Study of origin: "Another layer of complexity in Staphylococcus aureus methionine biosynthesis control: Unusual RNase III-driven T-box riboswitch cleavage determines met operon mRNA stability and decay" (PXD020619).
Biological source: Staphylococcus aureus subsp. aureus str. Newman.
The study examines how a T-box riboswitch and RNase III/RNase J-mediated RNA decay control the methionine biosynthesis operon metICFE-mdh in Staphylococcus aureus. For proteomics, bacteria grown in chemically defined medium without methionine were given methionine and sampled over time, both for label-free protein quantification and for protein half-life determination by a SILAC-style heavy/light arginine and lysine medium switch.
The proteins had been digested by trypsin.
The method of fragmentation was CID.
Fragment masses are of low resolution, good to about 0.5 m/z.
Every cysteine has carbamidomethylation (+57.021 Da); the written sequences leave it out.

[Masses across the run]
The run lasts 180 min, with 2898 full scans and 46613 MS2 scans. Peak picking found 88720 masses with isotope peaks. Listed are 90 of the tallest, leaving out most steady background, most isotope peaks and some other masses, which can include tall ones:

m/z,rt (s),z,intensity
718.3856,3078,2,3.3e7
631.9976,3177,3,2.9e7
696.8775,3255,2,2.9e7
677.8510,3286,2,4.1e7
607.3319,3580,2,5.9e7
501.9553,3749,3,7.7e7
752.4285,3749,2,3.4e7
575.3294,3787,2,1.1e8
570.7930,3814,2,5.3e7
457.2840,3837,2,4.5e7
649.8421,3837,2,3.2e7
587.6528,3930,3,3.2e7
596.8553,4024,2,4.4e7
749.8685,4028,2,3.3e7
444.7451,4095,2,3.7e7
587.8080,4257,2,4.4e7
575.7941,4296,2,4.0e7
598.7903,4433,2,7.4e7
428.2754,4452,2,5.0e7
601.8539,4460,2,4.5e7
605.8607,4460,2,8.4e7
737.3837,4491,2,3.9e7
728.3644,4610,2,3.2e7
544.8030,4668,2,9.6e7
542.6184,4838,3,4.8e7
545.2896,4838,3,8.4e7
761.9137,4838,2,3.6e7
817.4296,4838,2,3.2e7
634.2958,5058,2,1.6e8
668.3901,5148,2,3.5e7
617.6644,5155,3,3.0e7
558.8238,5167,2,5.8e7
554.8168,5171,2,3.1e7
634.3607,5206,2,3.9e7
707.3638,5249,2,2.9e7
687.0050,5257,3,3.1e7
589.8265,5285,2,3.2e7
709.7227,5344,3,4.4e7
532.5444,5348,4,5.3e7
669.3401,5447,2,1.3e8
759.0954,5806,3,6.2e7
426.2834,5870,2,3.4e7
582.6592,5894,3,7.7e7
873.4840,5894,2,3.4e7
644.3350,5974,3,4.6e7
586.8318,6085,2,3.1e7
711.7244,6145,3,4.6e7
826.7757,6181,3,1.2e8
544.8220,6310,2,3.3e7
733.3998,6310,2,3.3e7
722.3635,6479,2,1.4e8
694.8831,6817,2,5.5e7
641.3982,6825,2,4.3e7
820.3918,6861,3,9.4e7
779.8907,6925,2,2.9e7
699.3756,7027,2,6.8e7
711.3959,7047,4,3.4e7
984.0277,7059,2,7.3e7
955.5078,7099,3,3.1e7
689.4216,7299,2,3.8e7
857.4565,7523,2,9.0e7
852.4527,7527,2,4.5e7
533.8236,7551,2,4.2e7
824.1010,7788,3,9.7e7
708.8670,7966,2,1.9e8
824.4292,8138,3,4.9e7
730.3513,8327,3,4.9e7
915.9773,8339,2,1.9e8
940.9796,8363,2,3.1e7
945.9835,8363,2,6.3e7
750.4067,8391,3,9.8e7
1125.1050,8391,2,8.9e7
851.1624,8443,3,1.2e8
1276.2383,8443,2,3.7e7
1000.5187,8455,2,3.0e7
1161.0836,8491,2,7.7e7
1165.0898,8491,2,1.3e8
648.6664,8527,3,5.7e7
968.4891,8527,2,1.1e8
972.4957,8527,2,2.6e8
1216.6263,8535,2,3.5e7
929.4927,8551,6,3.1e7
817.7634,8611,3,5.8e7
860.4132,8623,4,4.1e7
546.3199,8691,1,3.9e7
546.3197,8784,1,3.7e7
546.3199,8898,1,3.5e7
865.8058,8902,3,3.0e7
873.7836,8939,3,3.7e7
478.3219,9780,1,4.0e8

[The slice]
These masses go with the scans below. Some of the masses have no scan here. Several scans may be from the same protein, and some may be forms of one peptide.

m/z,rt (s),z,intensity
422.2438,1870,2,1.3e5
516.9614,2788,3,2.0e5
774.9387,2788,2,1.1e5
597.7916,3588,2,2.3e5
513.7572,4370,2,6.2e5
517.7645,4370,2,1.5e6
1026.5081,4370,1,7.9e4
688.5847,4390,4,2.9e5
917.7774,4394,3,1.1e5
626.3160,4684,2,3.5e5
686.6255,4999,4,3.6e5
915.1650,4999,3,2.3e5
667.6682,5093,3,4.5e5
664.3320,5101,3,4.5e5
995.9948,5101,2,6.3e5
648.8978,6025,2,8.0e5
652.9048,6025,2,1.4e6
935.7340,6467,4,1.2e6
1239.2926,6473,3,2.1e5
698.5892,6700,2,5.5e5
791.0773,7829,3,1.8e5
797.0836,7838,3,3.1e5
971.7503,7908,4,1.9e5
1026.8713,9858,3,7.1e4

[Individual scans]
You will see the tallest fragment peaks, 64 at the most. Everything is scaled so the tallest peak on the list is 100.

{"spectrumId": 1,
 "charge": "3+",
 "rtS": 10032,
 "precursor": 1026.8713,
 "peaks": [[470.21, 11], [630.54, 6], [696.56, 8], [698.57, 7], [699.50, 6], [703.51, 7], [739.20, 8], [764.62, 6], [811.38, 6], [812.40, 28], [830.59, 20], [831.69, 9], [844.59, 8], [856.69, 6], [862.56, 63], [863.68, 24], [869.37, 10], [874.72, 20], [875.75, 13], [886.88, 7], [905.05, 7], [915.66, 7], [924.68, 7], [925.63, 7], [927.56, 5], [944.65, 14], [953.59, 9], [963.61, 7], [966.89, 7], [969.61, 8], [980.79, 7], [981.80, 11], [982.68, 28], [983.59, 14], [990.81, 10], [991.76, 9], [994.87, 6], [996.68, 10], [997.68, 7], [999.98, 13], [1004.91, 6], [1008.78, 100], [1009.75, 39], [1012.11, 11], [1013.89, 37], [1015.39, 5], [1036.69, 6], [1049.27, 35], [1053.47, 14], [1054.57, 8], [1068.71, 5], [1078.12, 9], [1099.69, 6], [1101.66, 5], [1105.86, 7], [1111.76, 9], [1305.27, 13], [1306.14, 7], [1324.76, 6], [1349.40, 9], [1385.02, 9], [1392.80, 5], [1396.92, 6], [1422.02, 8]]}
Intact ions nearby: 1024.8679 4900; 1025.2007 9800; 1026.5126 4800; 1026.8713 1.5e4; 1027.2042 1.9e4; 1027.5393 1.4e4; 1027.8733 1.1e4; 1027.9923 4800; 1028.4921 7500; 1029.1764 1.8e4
Peptide candidates: unassigned

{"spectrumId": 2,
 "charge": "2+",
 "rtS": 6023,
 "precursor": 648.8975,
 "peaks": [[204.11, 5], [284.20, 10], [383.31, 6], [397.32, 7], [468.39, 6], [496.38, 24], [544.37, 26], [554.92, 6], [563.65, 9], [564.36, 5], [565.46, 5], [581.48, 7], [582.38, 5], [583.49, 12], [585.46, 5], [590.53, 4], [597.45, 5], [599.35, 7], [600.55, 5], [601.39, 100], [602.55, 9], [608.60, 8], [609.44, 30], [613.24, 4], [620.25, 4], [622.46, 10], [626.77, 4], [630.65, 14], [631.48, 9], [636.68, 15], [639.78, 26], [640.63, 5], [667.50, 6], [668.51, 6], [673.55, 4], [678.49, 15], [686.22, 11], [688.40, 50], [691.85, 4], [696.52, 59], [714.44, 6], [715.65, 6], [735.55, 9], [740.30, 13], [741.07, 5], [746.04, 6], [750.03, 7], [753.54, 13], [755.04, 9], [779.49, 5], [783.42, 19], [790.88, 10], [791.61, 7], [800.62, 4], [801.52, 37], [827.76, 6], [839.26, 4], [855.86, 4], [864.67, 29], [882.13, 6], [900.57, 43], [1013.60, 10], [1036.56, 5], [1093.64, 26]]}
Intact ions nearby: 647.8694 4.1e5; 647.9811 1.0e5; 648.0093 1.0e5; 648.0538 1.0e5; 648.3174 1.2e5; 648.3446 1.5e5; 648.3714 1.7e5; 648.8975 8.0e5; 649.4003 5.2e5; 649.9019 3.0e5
Peptide candidates:
#1 GLLIVLSGPSGVGK | almost certain
Identified fragments: 204.11 is y2; 284.20 is b3; 397.32 is b4; 468.39 is a5; 496.38 is b5; 544.37 is y6; 581.48 is a6; 601.39 is y7; 602.55 is y7 M+1; 609.44 is b6; 639.78 is precursor-H2O²⁺; 668.51 is a7; 678.49 is b7-H2O; 688.40 is y8; 696.52 is b7; 735.55 is b8-H2O; 753.54 is b8; 783.42 is y9-H2O; 801.52 is y9; 900.57 is y10; 1013.60 is y11; 1093.64 is b12

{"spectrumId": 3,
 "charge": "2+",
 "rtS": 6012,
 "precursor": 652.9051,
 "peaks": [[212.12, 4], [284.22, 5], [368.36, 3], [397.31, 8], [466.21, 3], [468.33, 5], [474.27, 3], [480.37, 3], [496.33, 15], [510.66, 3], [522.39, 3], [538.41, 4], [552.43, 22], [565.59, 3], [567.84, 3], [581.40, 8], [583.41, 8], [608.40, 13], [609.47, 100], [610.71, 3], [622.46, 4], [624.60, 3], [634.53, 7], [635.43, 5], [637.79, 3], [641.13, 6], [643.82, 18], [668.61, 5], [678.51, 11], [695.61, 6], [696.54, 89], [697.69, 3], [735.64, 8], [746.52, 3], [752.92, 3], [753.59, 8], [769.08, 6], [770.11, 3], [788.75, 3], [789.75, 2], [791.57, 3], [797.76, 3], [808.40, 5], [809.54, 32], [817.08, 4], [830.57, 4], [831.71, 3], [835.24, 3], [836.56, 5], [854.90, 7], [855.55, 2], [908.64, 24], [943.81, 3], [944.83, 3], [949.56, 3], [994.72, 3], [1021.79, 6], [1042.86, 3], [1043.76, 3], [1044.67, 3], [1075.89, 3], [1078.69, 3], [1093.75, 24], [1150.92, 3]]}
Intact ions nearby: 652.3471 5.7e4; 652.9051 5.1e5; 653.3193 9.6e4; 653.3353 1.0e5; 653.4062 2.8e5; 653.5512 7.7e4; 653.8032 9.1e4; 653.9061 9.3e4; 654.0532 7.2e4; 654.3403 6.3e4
Compared with scan 2, the neutral mass is about 8.02 Da heavier. The peaks in common include scan 2's b3, b4, b5, b8 and b12. Moved by the same mass: that scan's y2 to 212.12, y6 to 552.43, y9 to 809.54, y10 to 908.64, y11 to 1021.79.
Peptide candidates:
#1 GLLIVLSGPSGVGK(+8.01) | almost certain
Identified fragments: 212.12 is y2; 284.22 is b3; 368.36 is y4; 397.31 is b4; 468.33 is a5; 496.33 is b5; 552.43 is y6; 581.40 is a6; 609.47 is b6 or y7; 643.82 is precursor-H2O²⁺; 678.51 is b7-H2O; 696.54 is y8 or b7; 735.64 is b8-H2O; 753.59 is b8; 791.57 is y9-H2O; 809.54 is y9; 908.64 is y10; 994.72 is b11; 1021.79 is y11; 1093.75 is b12

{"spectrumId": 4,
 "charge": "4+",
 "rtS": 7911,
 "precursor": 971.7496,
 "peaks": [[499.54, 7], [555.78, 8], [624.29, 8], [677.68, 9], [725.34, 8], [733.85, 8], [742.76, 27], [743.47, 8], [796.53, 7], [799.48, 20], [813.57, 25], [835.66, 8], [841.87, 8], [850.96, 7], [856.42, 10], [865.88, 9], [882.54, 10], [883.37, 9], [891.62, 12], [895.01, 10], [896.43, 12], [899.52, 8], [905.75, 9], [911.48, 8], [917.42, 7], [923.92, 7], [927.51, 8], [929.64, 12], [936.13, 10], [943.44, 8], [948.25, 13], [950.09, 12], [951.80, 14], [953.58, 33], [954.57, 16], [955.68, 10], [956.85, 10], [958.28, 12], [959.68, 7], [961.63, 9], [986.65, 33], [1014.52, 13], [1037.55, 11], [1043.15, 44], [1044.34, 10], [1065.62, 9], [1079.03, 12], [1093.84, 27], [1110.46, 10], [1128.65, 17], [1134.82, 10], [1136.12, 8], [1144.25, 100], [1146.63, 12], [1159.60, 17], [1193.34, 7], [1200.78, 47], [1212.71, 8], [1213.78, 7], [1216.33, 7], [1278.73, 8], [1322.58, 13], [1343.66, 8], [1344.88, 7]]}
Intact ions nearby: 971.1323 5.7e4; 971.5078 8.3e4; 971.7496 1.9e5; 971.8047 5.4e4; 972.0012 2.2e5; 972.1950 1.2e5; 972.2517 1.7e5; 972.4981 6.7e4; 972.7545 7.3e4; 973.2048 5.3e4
Peptide candidates:
#1 VTHFNDEATLLNEITTINPNEVVINDNISDNLK(+8.01)R(+10.01) | highly likely
Identified fragments: 742.76 is b13²⁺; 799.48 is b14²⁺; 896.43 is b8-H2O; 929.64 is y16²⁺; 956.85 is b17²⁺; 959.68 is y8-H2O; 986.65 is y17²⁺; 1043.15 is y18²⁺; 1093.84 is y19²⁺; 1110.46 is b10-H2O or b20-H2O²⁺; 1128.65 is b10; 1144.25 is y20²⁺; 1200.78 is y21²⁺; 1322.58 is y23²⁺

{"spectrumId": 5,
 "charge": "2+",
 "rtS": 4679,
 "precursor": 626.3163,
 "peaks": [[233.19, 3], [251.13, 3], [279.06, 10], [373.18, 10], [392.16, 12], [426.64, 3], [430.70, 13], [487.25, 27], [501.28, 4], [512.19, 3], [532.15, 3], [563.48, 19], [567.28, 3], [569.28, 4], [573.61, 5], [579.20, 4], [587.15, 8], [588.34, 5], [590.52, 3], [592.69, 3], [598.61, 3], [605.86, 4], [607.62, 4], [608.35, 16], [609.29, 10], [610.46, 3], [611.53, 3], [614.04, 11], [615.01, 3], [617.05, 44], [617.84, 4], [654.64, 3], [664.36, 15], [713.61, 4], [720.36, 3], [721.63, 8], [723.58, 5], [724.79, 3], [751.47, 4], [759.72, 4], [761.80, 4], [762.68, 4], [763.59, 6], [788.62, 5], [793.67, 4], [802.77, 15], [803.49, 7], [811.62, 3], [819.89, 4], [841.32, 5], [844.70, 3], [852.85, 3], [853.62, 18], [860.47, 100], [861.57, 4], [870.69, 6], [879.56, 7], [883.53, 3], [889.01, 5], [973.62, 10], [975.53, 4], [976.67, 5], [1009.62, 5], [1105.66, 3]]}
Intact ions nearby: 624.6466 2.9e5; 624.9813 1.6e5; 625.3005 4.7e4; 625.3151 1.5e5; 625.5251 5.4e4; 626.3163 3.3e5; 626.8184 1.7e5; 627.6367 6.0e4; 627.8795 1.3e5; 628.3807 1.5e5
Peptide candidates:
#1 YDLPVYQPEK | almost certain
Identified fragments: 251.13 is a2; 279.06 is b2; 373.18 is y3; 392.16 is b3; 430.70 is y7²⁺; 487.25 is y8²⁺; 501.28 is y4; 617.05 is precursor-H2O²⁺; 664.36 is y5; 751.47 is b6; 860.47 is y7; 879.56 is b7; 973.62 is y8; 976.67 is b8; 1105.66 is b9

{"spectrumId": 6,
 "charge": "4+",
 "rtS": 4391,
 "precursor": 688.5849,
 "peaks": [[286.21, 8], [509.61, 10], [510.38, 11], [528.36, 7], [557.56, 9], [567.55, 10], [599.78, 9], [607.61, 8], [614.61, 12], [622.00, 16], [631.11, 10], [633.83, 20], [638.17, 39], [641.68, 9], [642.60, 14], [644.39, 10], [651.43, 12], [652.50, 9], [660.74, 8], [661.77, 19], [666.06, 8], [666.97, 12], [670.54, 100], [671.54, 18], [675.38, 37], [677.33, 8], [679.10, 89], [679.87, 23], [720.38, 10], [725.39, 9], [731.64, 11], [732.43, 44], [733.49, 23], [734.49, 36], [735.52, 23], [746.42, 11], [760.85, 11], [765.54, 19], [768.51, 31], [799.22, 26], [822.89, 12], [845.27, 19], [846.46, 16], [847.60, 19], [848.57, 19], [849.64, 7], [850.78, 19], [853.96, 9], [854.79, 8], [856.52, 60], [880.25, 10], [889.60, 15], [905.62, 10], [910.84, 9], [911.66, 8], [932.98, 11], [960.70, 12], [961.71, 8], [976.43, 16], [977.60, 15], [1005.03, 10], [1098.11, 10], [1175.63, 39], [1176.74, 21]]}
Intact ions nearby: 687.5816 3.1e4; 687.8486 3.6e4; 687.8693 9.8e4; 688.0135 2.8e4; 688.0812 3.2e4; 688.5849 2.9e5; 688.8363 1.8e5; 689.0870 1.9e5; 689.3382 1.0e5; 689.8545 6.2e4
Peptide candidates:
#1 IATATVGEGSSNQGDFHEGLNFAGVHK(+8.01) | almost certain
Identified fragments: 286.21 is b3; 670.54 is y19³⁺; 725.39 is b8-H2O; 732.43 is y21³⁺; 765.54 is y22³⁺; 768.51 is y14²⁺ or b16²⁺; 799.22 is y23³⁺; 856.52 is y25³⁺; 889.60 is y16²⁺; 932.98 is y17²⁺; 976.43 is y18²⁺; 1005.03 is y19²⁺; 1098.11 is y21²⁺

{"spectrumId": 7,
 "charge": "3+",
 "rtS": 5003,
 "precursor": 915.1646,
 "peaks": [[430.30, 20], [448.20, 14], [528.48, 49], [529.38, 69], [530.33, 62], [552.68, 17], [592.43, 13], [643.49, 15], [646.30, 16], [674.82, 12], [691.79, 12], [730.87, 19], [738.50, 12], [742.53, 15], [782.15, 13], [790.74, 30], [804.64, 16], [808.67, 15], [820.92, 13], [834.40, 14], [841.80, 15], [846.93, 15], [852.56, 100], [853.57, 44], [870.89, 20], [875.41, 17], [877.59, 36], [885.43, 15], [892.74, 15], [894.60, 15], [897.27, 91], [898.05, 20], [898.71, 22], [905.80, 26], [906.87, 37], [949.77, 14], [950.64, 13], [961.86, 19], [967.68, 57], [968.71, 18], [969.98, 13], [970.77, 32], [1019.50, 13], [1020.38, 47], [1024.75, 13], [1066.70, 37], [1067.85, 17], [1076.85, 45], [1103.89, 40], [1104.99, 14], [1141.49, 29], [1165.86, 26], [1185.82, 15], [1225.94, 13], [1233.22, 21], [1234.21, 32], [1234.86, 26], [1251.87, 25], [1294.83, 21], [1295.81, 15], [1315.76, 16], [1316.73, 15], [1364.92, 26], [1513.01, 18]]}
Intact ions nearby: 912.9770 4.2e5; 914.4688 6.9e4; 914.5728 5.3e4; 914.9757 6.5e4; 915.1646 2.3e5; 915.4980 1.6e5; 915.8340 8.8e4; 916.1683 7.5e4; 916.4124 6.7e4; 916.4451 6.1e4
Peptide candidates:
#1 IYDAELVETNK(+8.01)INEPGTIIETTK(+8.01)K(+8.01) | highly likely
Identified fragments: 592.43 is b5; 730.87 is y13²⁺; 820.92 is b14²⁺; 877.59 is y23³⁺; 949.77 is y8; 970.77 is y17²⁺; 1020.38 is y18²⁺; 1076.85 is y19²⁺; 1103.89 is y10; 1104.99 is y10 M+1; 1141.49 is y20²⁺; 1234.21 is y22²⁺; 1315.76 is y23²⁺

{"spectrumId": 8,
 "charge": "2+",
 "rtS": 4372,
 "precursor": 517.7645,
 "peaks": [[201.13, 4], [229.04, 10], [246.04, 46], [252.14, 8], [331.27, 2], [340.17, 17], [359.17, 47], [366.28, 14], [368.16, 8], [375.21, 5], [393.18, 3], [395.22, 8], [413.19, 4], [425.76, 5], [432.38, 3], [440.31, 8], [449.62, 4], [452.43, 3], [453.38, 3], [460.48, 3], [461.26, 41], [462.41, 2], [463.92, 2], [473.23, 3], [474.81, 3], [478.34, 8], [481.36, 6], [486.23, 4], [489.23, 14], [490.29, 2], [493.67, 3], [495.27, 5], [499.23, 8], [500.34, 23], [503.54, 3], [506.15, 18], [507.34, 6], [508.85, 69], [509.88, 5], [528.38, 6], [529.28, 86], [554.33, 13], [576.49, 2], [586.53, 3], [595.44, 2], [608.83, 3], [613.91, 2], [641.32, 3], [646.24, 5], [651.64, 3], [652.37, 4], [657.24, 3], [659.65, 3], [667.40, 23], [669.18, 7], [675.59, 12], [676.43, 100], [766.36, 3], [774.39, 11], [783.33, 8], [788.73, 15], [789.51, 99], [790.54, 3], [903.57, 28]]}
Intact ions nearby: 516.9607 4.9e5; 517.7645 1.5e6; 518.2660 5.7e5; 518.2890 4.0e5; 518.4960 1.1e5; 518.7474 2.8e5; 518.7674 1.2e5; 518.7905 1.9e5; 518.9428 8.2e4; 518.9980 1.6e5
Peptide candidates:
#1 MNLFYNPK(+8.01) | almost certain
Identified fragments: 229.04 is b2-NH3; 246.04 is b2; 252.14 is y2; 331.27 is a3; 359.17 is b3; 366.28 is y3; 489.23 is b4-NH3; 490.29 is b4-NH3 M+1; 506.15 is b4; 507.34 is b4 M+1; 508.85 is precursor-H2O²⁺; 529.28 is y4; 652.37 is b5-NH3; 669.18 is b5; 676.43 is y5; 766.36 is b6-NH3; 783.33 is b6; 789.51 is y6; 790.54 is y6 M+1; 903.57 is y7

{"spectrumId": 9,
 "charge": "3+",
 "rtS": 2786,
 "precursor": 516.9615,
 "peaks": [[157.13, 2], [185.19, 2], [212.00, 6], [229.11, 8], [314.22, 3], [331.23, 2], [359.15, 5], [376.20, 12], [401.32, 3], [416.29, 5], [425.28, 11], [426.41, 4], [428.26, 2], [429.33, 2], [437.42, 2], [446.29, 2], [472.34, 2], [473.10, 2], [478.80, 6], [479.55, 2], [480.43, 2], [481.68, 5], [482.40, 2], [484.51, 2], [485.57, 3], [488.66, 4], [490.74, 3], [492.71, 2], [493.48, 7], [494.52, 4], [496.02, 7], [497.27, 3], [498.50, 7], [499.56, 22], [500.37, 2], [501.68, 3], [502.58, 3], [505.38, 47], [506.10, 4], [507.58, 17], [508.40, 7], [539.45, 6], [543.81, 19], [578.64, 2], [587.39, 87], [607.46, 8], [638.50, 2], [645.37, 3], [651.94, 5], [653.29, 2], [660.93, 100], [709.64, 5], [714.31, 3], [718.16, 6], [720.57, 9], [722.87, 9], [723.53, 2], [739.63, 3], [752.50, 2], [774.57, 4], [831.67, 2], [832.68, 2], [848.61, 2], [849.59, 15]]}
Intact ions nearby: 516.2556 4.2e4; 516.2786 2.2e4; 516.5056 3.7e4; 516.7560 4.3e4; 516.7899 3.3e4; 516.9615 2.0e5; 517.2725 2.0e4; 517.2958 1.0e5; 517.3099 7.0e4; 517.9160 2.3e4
Peptide candidates:
#1 NNFSTK(+8.01)PNVIAVTK(+8.01) | almost certain
Identified fragments: 229.11 is b2; 376.20 is b3; 425.28 is y8²⁺; 493.48 is y9²⁺; 505.38 is b9²⁺; 539.45 is y5; 543.81 is y10²⁺; 587.39 is y11²⁺; 638.50 is y6; 660.93 is y12²⁺; 752.50 is y7; 849.59 is y8

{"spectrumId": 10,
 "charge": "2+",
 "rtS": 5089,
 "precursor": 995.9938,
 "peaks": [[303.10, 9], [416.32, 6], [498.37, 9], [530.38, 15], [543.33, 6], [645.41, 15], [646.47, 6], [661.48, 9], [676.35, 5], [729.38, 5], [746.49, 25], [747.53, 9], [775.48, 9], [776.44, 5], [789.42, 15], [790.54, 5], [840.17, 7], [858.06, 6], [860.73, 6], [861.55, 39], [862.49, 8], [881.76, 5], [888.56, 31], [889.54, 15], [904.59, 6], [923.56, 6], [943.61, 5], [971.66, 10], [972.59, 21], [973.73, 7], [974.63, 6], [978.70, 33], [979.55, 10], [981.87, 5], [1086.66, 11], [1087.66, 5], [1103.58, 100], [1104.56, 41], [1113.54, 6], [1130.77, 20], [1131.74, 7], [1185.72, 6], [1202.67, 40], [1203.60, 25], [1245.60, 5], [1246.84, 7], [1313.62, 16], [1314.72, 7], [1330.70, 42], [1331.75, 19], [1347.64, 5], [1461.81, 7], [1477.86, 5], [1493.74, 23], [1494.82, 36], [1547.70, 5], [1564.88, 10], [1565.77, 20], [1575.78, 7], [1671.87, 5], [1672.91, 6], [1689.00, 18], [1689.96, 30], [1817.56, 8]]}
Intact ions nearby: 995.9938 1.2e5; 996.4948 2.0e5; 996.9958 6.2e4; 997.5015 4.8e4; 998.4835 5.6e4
Peptide candidates:
#1 LAEIAYQVNQDTDNIGAR | almost certain
Identified fragments: 303.10 is y3; 416.32 is y4; 498.37 is b5; 530.38 is y5; 543.33 is y10-H2O²⁺; 645.41 is y6; 646.47 is y6 M+1; 661.48 is b6; 729.38 is y7-NH3; 746.49 is y7; 789.42 is b7; 790.54 is b7 M+1; 861.55 is y8; 862.49 is y8 M+1; 888.56 is b8; 889.54 is b8 M+1; 972.59 is y9-NH3; 973.73 is y9-NH3 M+1; 1103.58 is y10; 1104.56 is y10 M+1; 1113.54 is b10-NH3; 1130.77 is b10; 1131.74 is b10 M+1; 1185.72 is y11-NH3; 1202.67 is y11; 1203.60 is y11 M+1; 1245.60 is b11; 1313.62 is y12-NH3; 1314.72 is y12-NH3 M+1; 1330.70 is y12; 1331.75 is y12 M+1; 1461.81 is b13; 1493.74 is y13; 1564.88 is y14; 1575.78 is b14; 1671.87 is b15-NH3; 1672.91 is b15-NH3 M+1; 1689.00 is b15

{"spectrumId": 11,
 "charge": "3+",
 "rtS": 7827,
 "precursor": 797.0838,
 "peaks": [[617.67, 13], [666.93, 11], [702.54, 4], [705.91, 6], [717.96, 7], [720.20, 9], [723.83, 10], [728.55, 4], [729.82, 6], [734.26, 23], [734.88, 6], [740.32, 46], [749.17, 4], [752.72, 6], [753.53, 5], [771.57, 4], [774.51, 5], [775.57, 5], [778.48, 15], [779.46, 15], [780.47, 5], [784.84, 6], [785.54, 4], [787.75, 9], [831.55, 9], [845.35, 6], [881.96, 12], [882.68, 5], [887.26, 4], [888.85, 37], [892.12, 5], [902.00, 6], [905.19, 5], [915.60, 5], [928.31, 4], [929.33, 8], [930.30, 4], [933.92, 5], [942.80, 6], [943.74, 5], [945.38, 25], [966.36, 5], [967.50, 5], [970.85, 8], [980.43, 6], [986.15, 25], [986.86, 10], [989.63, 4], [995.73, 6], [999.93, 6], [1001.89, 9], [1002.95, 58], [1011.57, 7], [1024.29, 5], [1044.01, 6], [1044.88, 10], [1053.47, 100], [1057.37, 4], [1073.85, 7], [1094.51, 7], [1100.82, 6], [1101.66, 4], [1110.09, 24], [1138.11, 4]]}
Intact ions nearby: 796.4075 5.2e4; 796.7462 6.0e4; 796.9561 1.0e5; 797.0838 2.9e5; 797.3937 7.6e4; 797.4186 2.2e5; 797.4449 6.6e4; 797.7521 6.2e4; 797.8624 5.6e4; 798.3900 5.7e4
Peptide candidates:
#1 GIITDLDNTLVGWDVK(+8.01)EPTER(+10.01) | almost certain
Identified fragments: 617.67 is y10²⁺; 723.83 is y12²⁺; 740.32 is y19³⁺; 831.55 is y14²⁺; 888.85 is y15²⁺; 945.38 is y16²⁺; 1002.95 is y17²⁺; 1053.47 is y18²⁺; 1110.09 is y19²⁺

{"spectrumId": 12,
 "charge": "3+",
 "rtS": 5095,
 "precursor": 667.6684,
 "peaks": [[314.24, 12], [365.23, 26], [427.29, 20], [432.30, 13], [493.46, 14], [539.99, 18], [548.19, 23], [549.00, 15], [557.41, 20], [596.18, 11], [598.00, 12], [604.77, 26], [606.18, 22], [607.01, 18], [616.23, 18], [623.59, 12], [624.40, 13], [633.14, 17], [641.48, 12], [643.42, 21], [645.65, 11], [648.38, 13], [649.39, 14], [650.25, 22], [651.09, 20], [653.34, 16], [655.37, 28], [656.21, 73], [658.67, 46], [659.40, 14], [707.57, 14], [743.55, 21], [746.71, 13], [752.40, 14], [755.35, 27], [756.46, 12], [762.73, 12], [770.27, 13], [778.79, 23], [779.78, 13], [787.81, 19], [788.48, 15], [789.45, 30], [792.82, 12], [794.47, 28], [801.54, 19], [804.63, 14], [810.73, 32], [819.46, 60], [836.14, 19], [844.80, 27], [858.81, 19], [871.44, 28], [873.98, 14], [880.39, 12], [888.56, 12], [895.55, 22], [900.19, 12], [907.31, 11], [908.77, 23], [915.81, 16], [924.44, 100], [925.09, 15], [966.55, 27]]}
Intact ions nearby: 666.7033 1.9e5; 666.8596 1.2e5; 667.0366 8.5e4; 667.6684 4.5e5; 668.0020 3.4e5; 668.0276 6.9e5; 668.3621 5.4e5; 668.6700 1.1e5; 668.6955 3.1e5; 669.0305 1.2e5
Against scan 10, this peptide measures about 10.01 Da heavier. Recurring here: scan 10's b7 and b8. Moved by the same mass: that scan's y6 to 655.37, y8 to 871.44.
Peptide candidates:
#1 LAEIAYQVNQDTDNIGAR(+10.01) | almost certain
Identified fragments: 314.24 is b3; 427.29 is b4; 623.59 is b11²⁺; 655.37 is y6; 752.40 is y13²⁺; 789.45 is b7; 871.44 is y8; 888.56 is b8

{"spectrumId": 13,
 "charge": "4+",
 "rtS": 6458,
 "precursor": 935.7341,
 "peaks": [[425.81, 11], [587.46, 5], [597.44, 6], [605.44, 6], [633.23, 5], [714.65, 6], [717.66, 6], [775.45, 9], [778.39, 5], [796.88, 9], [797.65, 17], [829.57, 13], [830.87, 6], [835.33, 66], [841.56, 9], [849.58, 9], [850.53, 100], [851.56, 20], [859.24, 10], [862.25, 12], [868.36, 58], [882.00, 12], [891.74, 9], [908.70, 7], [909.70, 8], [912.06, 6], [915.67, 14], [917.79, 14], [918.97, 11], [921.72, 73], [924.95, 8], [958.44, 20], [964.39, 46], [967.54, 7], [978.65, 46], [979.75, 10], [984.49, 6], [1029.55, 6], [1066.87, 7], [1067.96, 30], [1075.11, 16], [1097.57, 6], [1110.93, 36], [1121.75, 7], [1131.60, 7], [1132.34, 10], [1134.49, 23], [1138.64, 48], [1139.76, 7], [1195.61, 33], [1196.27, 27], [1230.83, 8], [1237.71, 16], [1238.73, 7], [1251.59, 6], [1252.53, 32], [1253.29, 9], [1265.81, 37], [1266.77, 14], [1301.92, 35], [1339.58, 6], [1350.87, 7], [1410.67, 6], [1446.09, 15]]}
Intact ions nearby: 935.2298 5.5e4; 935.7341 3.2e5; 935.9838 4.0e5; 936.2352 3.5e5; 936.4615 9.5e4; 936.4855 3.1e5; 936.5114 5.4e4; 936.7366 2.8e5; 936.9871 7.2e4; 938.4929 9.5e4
Peptide candidates:
#1 DK(+8.01)HPDADK(+8.01)LSVLNVNVGNDTLQIVCGAPNVEAGQK(+8.01) | highly likely
Identified fragments: 425.81 is y8²⁺; 797.65 is b22³⁺; 835.33 is b23³⁺; 850.53 is y8; 851.56 is y8 M+1; 868.36 is b24³⁺; 921.72 is y9 or b25³⁺; 964.39 is b27³⁺; 978.65 is y10; 979.75 is y10 M+1; 1067.96 is b30³⁺; 1075.11 is b20²⁺; 1110.93 is b31³⁺; 1131.60 is b21²⁺; 1134.49 is b32³⁺; 1138.64 is y11; 1139.76 is y11 M+1; 1195.61 is b22²⁺; 1237.71 is y12; 1238.73 is y12 M+1; 1252.53 is b23²⁺; 1301.92 is b24²⁺; 1350.87 is y13; 1446.09 is b27²⁺

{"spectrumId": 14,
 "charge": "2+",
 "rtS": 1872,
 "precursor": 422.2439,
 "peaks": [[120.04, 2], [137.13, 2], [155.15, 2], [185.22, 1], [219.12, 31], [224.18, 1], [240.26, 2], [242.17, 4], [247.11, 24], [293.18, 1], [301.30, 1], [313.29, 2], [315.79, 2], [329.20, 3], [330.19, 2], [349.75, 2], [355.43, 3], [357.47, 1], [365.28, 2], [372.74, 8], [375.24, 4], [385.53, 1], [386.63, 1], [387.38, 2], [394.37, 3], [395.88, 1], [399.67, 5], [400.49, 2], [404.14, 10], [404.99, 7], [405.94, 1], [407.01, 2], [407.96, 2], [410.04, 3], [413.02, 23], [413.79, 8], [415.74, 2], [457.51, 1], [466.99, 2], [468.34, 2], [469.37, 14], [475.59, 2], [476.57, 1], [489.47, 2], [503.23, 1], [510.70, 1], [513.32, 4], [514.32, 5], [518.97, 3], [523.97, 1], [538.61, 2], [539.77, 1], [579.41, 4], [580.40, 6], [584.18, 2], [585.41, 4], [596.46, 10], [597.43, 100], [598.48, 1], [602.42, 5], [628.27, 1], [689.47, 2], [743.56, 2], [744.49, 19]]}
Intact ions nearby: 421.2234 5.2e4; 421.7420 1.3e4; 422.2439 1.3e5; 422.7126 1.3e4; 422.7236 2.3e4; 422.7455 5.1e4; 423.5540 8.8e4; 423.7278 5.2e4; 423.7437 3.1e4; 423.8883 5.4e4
Peptide candidates:
#1 VFQNISK(+8.01) | almost certain
Identified fragments: 120.04 is imm F; 219.12 is a2; 242.17 is y2; 247.11 is b2; 355.43 is y3; 372.74 is y6²⁺; 375.24 is b3; 413.02 is precursor-H2O²⁺; 469.37 is y4; 579.41 is y5-H2O; 580.40 is y5-NH3; 585.41 is b5-NH3; 597.43 is y5; 598.48 is y5 M+1; 602.42 is b5; 689.47 is b6; 744.49 is y6

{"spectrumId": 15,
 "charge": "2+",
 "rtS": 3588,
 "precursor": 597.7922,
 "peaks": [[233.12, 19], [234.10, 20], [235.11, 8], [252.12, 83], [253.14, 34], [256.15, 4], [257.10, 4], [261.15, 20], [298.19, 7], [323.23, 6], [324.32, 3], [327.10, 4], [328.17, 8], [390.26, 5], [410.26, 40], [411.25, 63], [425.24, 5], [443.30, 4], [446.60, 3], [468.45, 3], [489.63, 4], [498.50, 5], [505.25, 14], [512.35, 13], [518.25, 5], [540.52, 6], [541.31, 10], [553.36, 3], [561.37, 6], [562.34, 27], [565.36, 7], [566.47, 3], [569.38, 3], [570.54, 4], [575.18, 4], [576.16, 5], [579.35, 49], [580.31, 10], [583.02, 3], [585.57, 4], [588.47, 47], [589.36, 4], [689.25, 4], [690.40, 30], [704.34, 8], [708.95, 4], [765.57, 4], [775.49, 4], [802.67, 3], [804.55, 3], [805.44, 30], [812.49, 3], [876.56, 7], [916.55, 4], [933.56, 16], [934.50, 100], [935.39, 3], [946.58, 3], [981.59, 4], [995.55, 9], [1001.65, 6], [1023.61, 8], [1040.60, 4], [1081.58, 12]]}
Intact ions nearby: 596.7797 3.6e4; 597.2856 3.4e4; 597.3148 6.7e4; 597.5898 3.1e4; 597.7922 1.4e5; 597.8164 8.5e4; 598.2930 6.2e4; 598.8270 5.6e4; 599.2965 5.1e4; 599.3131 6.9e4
Peptide candidates:
#1 IFEDPSTSYK(+8.01) | almost certain
Identified fragments: 233.12 is a2; 261.15 is b2; 390.26 is b3; 505.25 is b4; 541.31 is y9²⁺; 588.47 is precursor-H2O²⁺; 690.40 is y6; 805.44 is y7; 916.55 is y8-H2O; 934.50 is y8; 935.39 is y8 M+1; 1040.60 is b9; 1081.58 is y9

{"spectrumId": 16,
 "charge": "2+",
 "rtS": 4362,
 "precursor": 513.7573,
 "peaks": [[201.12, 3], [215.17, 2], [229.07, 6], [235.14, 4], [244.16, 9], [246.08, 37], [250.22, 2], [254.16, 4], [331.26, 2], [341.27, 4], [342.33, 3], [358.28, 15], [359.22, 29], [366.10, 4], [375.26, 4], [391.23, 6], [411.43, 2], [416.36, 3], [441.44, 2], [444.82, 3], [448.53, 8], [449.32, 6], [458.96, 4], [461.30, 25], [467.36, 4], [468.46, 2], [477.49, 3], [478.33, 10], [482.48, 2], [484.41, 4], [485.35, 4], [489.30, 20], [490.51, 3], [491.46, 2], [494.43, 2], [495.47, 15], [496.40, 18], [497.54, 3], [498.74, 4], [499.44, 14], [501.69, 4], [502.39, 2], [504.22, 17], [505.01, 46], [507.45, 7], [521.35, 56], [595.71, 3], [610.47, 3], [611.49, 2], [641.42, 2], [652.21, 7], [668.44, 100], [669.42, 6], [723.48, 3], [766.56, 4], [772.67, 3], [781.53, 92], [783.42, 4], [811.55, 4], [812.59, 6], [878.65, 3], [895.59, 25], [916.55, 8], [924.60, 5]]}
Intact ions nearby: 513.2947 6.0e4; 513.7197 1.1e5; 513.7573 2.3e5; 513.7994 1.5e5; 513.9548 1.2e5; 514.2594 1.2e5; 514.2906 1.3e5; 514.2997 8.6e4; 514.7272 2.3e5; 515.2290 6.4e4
Against scan 8, this peptide measures about 8.01 Da lighter. Recurring here: that scan's b2, b3, b5 and b6. Shifted by that mass: scan 8's y2 to 244.16, y3 to 358.28, y4 to 521.35, y5 to 668.44, y6 to 781.53.
Peptide candidates:
#1 MNLFYNPK | almost certain
Identified fragments: 229.07 is b2-NH3; 244.16 is y2; 246.08 is b2; 331.26 is a3; 358.28 is y3; 359.22 is b3; 448.53 is y7²⁺; 478.33 is a4; 489.30 is b4-NH3; 505.01 is precursor-H2O²⁺; 521.35 is y4; 641.42 is a5; 668.44 is y5; 669.42 is b5; 781.53 is y6; 783.42 is b6; 895.59 is y7

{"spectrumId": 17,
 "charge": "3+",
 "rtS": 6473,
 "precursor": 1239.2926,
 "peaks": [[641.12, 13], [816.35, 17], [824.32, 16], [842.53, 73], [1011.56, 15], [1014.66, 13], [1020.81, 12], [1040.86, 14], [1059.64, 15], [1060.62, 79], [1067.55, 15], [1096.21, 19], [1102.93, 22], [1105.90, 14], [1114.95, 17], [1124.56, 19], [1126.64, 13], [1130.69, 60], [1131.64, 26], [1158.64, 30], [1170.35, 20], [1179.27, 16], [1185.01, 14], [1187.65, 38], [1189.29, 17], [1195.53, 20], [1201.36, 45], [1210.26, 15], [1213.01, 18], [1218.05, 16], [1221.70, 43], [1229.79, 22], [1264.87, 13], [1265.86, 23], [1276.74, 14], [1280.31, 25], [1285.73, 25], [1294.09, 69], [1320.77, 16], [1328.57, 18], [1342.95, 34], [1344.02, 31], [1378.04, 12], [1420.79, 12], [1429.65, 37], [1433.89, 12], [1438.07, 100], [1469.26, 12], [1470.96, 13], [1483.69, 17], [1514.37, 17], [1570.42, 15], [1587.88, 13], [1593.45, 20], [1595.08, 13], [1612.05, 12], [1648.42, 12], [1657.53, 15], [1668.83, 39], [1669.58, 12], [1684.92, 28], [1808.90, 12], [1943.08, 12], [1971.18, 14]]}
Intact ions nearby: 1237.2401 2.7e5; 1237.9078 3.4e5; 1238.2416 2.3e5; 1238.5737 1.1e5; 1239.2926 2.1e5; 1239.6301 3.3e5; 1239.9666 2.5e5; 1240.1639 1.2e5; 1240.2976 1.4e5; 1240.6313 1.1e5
Peptide candidates:
#1 DKHPDADKLSVLNVNVGNDTLQIVCGAPNVEAGQK | highly likely
Identified fragments: 842.53 is y8; 1020.81 is b9; 1114.95 is b21-H2O²⁺; 1130.69 is y11; 1131.64 is y11 M+1; 1158.64 is y33³⁺; 1187.65 is b22²⁺; 1201.36 is y34³⁺; 1229.79 is y12; 1294.09 is b24²⁺; 1342.95 is y13; 1344.02 is y13 M+1; 1433.89 is b13; 1438.07 is b27²⁺; 1469.26 is y28²⁺; 1470.96 is y14; 1648.42 is b31-H2O²⁺; 1657.53 is b31²⁺; 1668.83 is y32²⁺; 1684.92 is y16; 1971.18 is y19

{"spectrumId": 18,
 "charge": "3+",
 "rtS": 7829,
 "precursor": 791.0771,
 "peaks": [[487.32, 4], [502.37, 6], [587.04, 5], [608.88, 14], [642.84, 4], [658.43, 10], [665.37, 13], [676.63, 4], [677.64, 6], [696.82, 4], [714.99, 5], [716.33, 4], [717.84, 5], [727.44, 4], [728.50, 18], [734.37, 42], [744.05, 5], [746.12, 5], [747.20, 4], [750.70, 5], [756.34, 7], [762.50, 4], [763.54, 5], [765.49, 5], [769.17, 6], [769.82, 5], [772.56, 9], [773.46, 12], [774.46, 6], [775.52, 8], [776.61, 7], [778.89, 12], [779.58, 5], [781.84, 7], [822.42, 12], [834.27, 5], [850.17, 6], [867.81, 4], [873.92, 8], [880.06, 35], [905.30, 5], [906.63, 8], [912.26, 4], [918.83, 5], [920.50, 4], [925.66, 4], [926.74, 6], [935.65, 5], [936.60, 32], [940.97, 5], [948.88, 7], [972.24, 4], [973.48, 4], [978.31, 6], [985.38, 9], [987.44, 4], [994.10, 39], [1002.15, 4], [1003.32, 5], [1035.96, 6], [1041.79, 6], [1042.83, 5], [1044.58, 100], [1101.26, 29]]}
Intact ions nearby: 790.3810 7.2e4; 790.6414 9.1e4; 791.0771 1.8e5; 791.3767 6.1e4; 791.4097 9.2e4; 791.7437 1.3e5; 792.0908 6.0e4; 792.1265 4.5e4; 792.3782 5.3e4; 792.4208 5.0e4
Compared with scan 11, the neutral mass is about 18.02 Da lighter. Moved by the same mass, divided by the ion's charge: that scan's y10²⁺ to 608.88, y14²⁺ to 822.42, y15²⁺ to 880.06, y16²⁺ to 936.60, y17²⁺ to 994.10.
Peptide candidates:
#1 GIITDLDNTLVGWDVKEPTER | almost certain
Identified fragments: 502.37 is y4; 608.88 is y10²⁺; 658.43 is y11²⁺; 728.50 is b7; 734.37 is y19³⁺; 822.42 is y14²⁺; 880.06 is y15²⁺; 936.60 is y16²⁺; 985.38 is y17-H2O²⁺ or y17-NH3²⁺; 994.10 is y17²⁺; 1044.58 is y18²⁺; 1101.26 is y19²⁺

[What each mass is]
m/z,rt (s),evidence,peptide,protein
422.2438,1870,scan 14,VFQNISK(+8.01),menG
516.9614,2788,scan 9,NNFSTK(+8.01)PNVIAVTK(+8.01),Pyridoxal phosphate homeostasis protein (A0A0H3K8A7)
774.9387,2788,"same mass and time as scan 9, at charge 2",NNFSTK(+8.01)PNVIAVTK(+8.01),Pyridoxal phosphate homeostasis protein (A0A0H3K8A7)
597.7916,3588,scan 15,IFEDPSTSYK(+8.01),gmk
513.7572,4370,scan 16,MNLFYNPK,Uncharacterized protein (A0A0H3KDC8)
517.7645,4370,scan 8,MNLFYNPK(+8.01),Uncharacterized protein (A0A0H3KDC8)
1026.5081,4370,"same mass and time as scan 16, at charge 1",MNLFYNPK,Uncharacterized protein (A0A0H3KDC8)
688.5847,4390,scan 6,IATATVGEGSSNQGDFHEGLNFAGVHK(+8.01),2-oxoisovalerate dehydrogenase subunit alpha (A0A0H3K8A9)
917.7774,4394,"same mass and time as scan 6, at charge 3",IATATVGEGSSNQGDFHEGLNFAGVHK(+8.01),2-oxoisovalerate dehydrogenase subunit alpha (A0A0H3K8A9)
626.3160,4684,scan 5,YDLPVYQPEK,fmt
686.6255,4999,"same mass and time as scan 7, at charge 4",IYDAELVETNK(+8.01)INEPGTIIETTK(+8.01)K(+8.01),fmt
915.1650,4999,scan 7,IYDAELVETNK(+8.01)INEPGTIIETTK(+8.01)K(+8.01),fmt
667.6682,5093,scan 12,LAEIAYQVNQDTDNIGAR(+10.01),hslU
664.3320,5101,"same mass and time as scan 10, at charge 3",LAEIAYQVNQDTDNIGAR,hslU
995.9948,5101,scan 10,LAEIAYQVNQDTDNIGAR,hslU
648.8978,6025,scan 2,GLLIVLSGPSGVGK,gmk
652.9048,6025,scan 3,GLLIVLSGPSGVGK(+8.01),gmk
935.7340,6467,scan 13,DK(+8.01)HPDADK(+8.01)LSVLNVNVGNDTLQIVCGAPNVEAGQK(+8.01),Uncharacterized protein (A0A0H3KDC8)
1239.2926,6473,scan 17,DKHPDADKLSVLNVNVGNDTLQIVCGAPNVEAGQK,Uncharacterized protein (A0A0H3KDC8)
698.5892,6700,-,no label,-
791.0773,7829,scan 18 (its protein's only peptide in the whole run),GIITDLDNTLVGWDVKEPTER,"Hydrolase, HAD-superfamily, subfamily IIIA (A0A0H3KD20) (rests on one peptide)"
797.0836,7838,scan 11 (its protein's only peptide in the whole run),GIITDLDNTLVGWDVK(+8.01)EPTER(+10.01),"Hydrolase, HAD-superfamily, subfamily IIIA (A0A0H3KD20) (rests on one peptide)"
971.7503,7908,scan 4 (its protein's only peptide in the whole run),VTHFNDEATLLNEITTINPNEVVINDNISDNLK(+8.01)R(+10.01),mutS (rests on one peptide)
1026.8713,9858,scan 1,no label,-

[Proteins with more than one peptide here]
- Scans 2, 3 and 15: 2 peptides of Guanylate kinase (gmk, P65219). These scans cover residues 6-19 and 26-35 of its 207 residues.
- Scans 5 and 7: 2 peptides of Methionyl-tRNA formyltransferase (fmt, A6QGB6). These scans cover residues 55-64 and 244-267 of its 311 residues.
- Scans 8, 13, 16 and 17: 2 peptides of Uncharacterized protein (NWMN_1635, A0A0H3KDC8). These scans cover residues 1-8 and 102-136 of its 198 residues.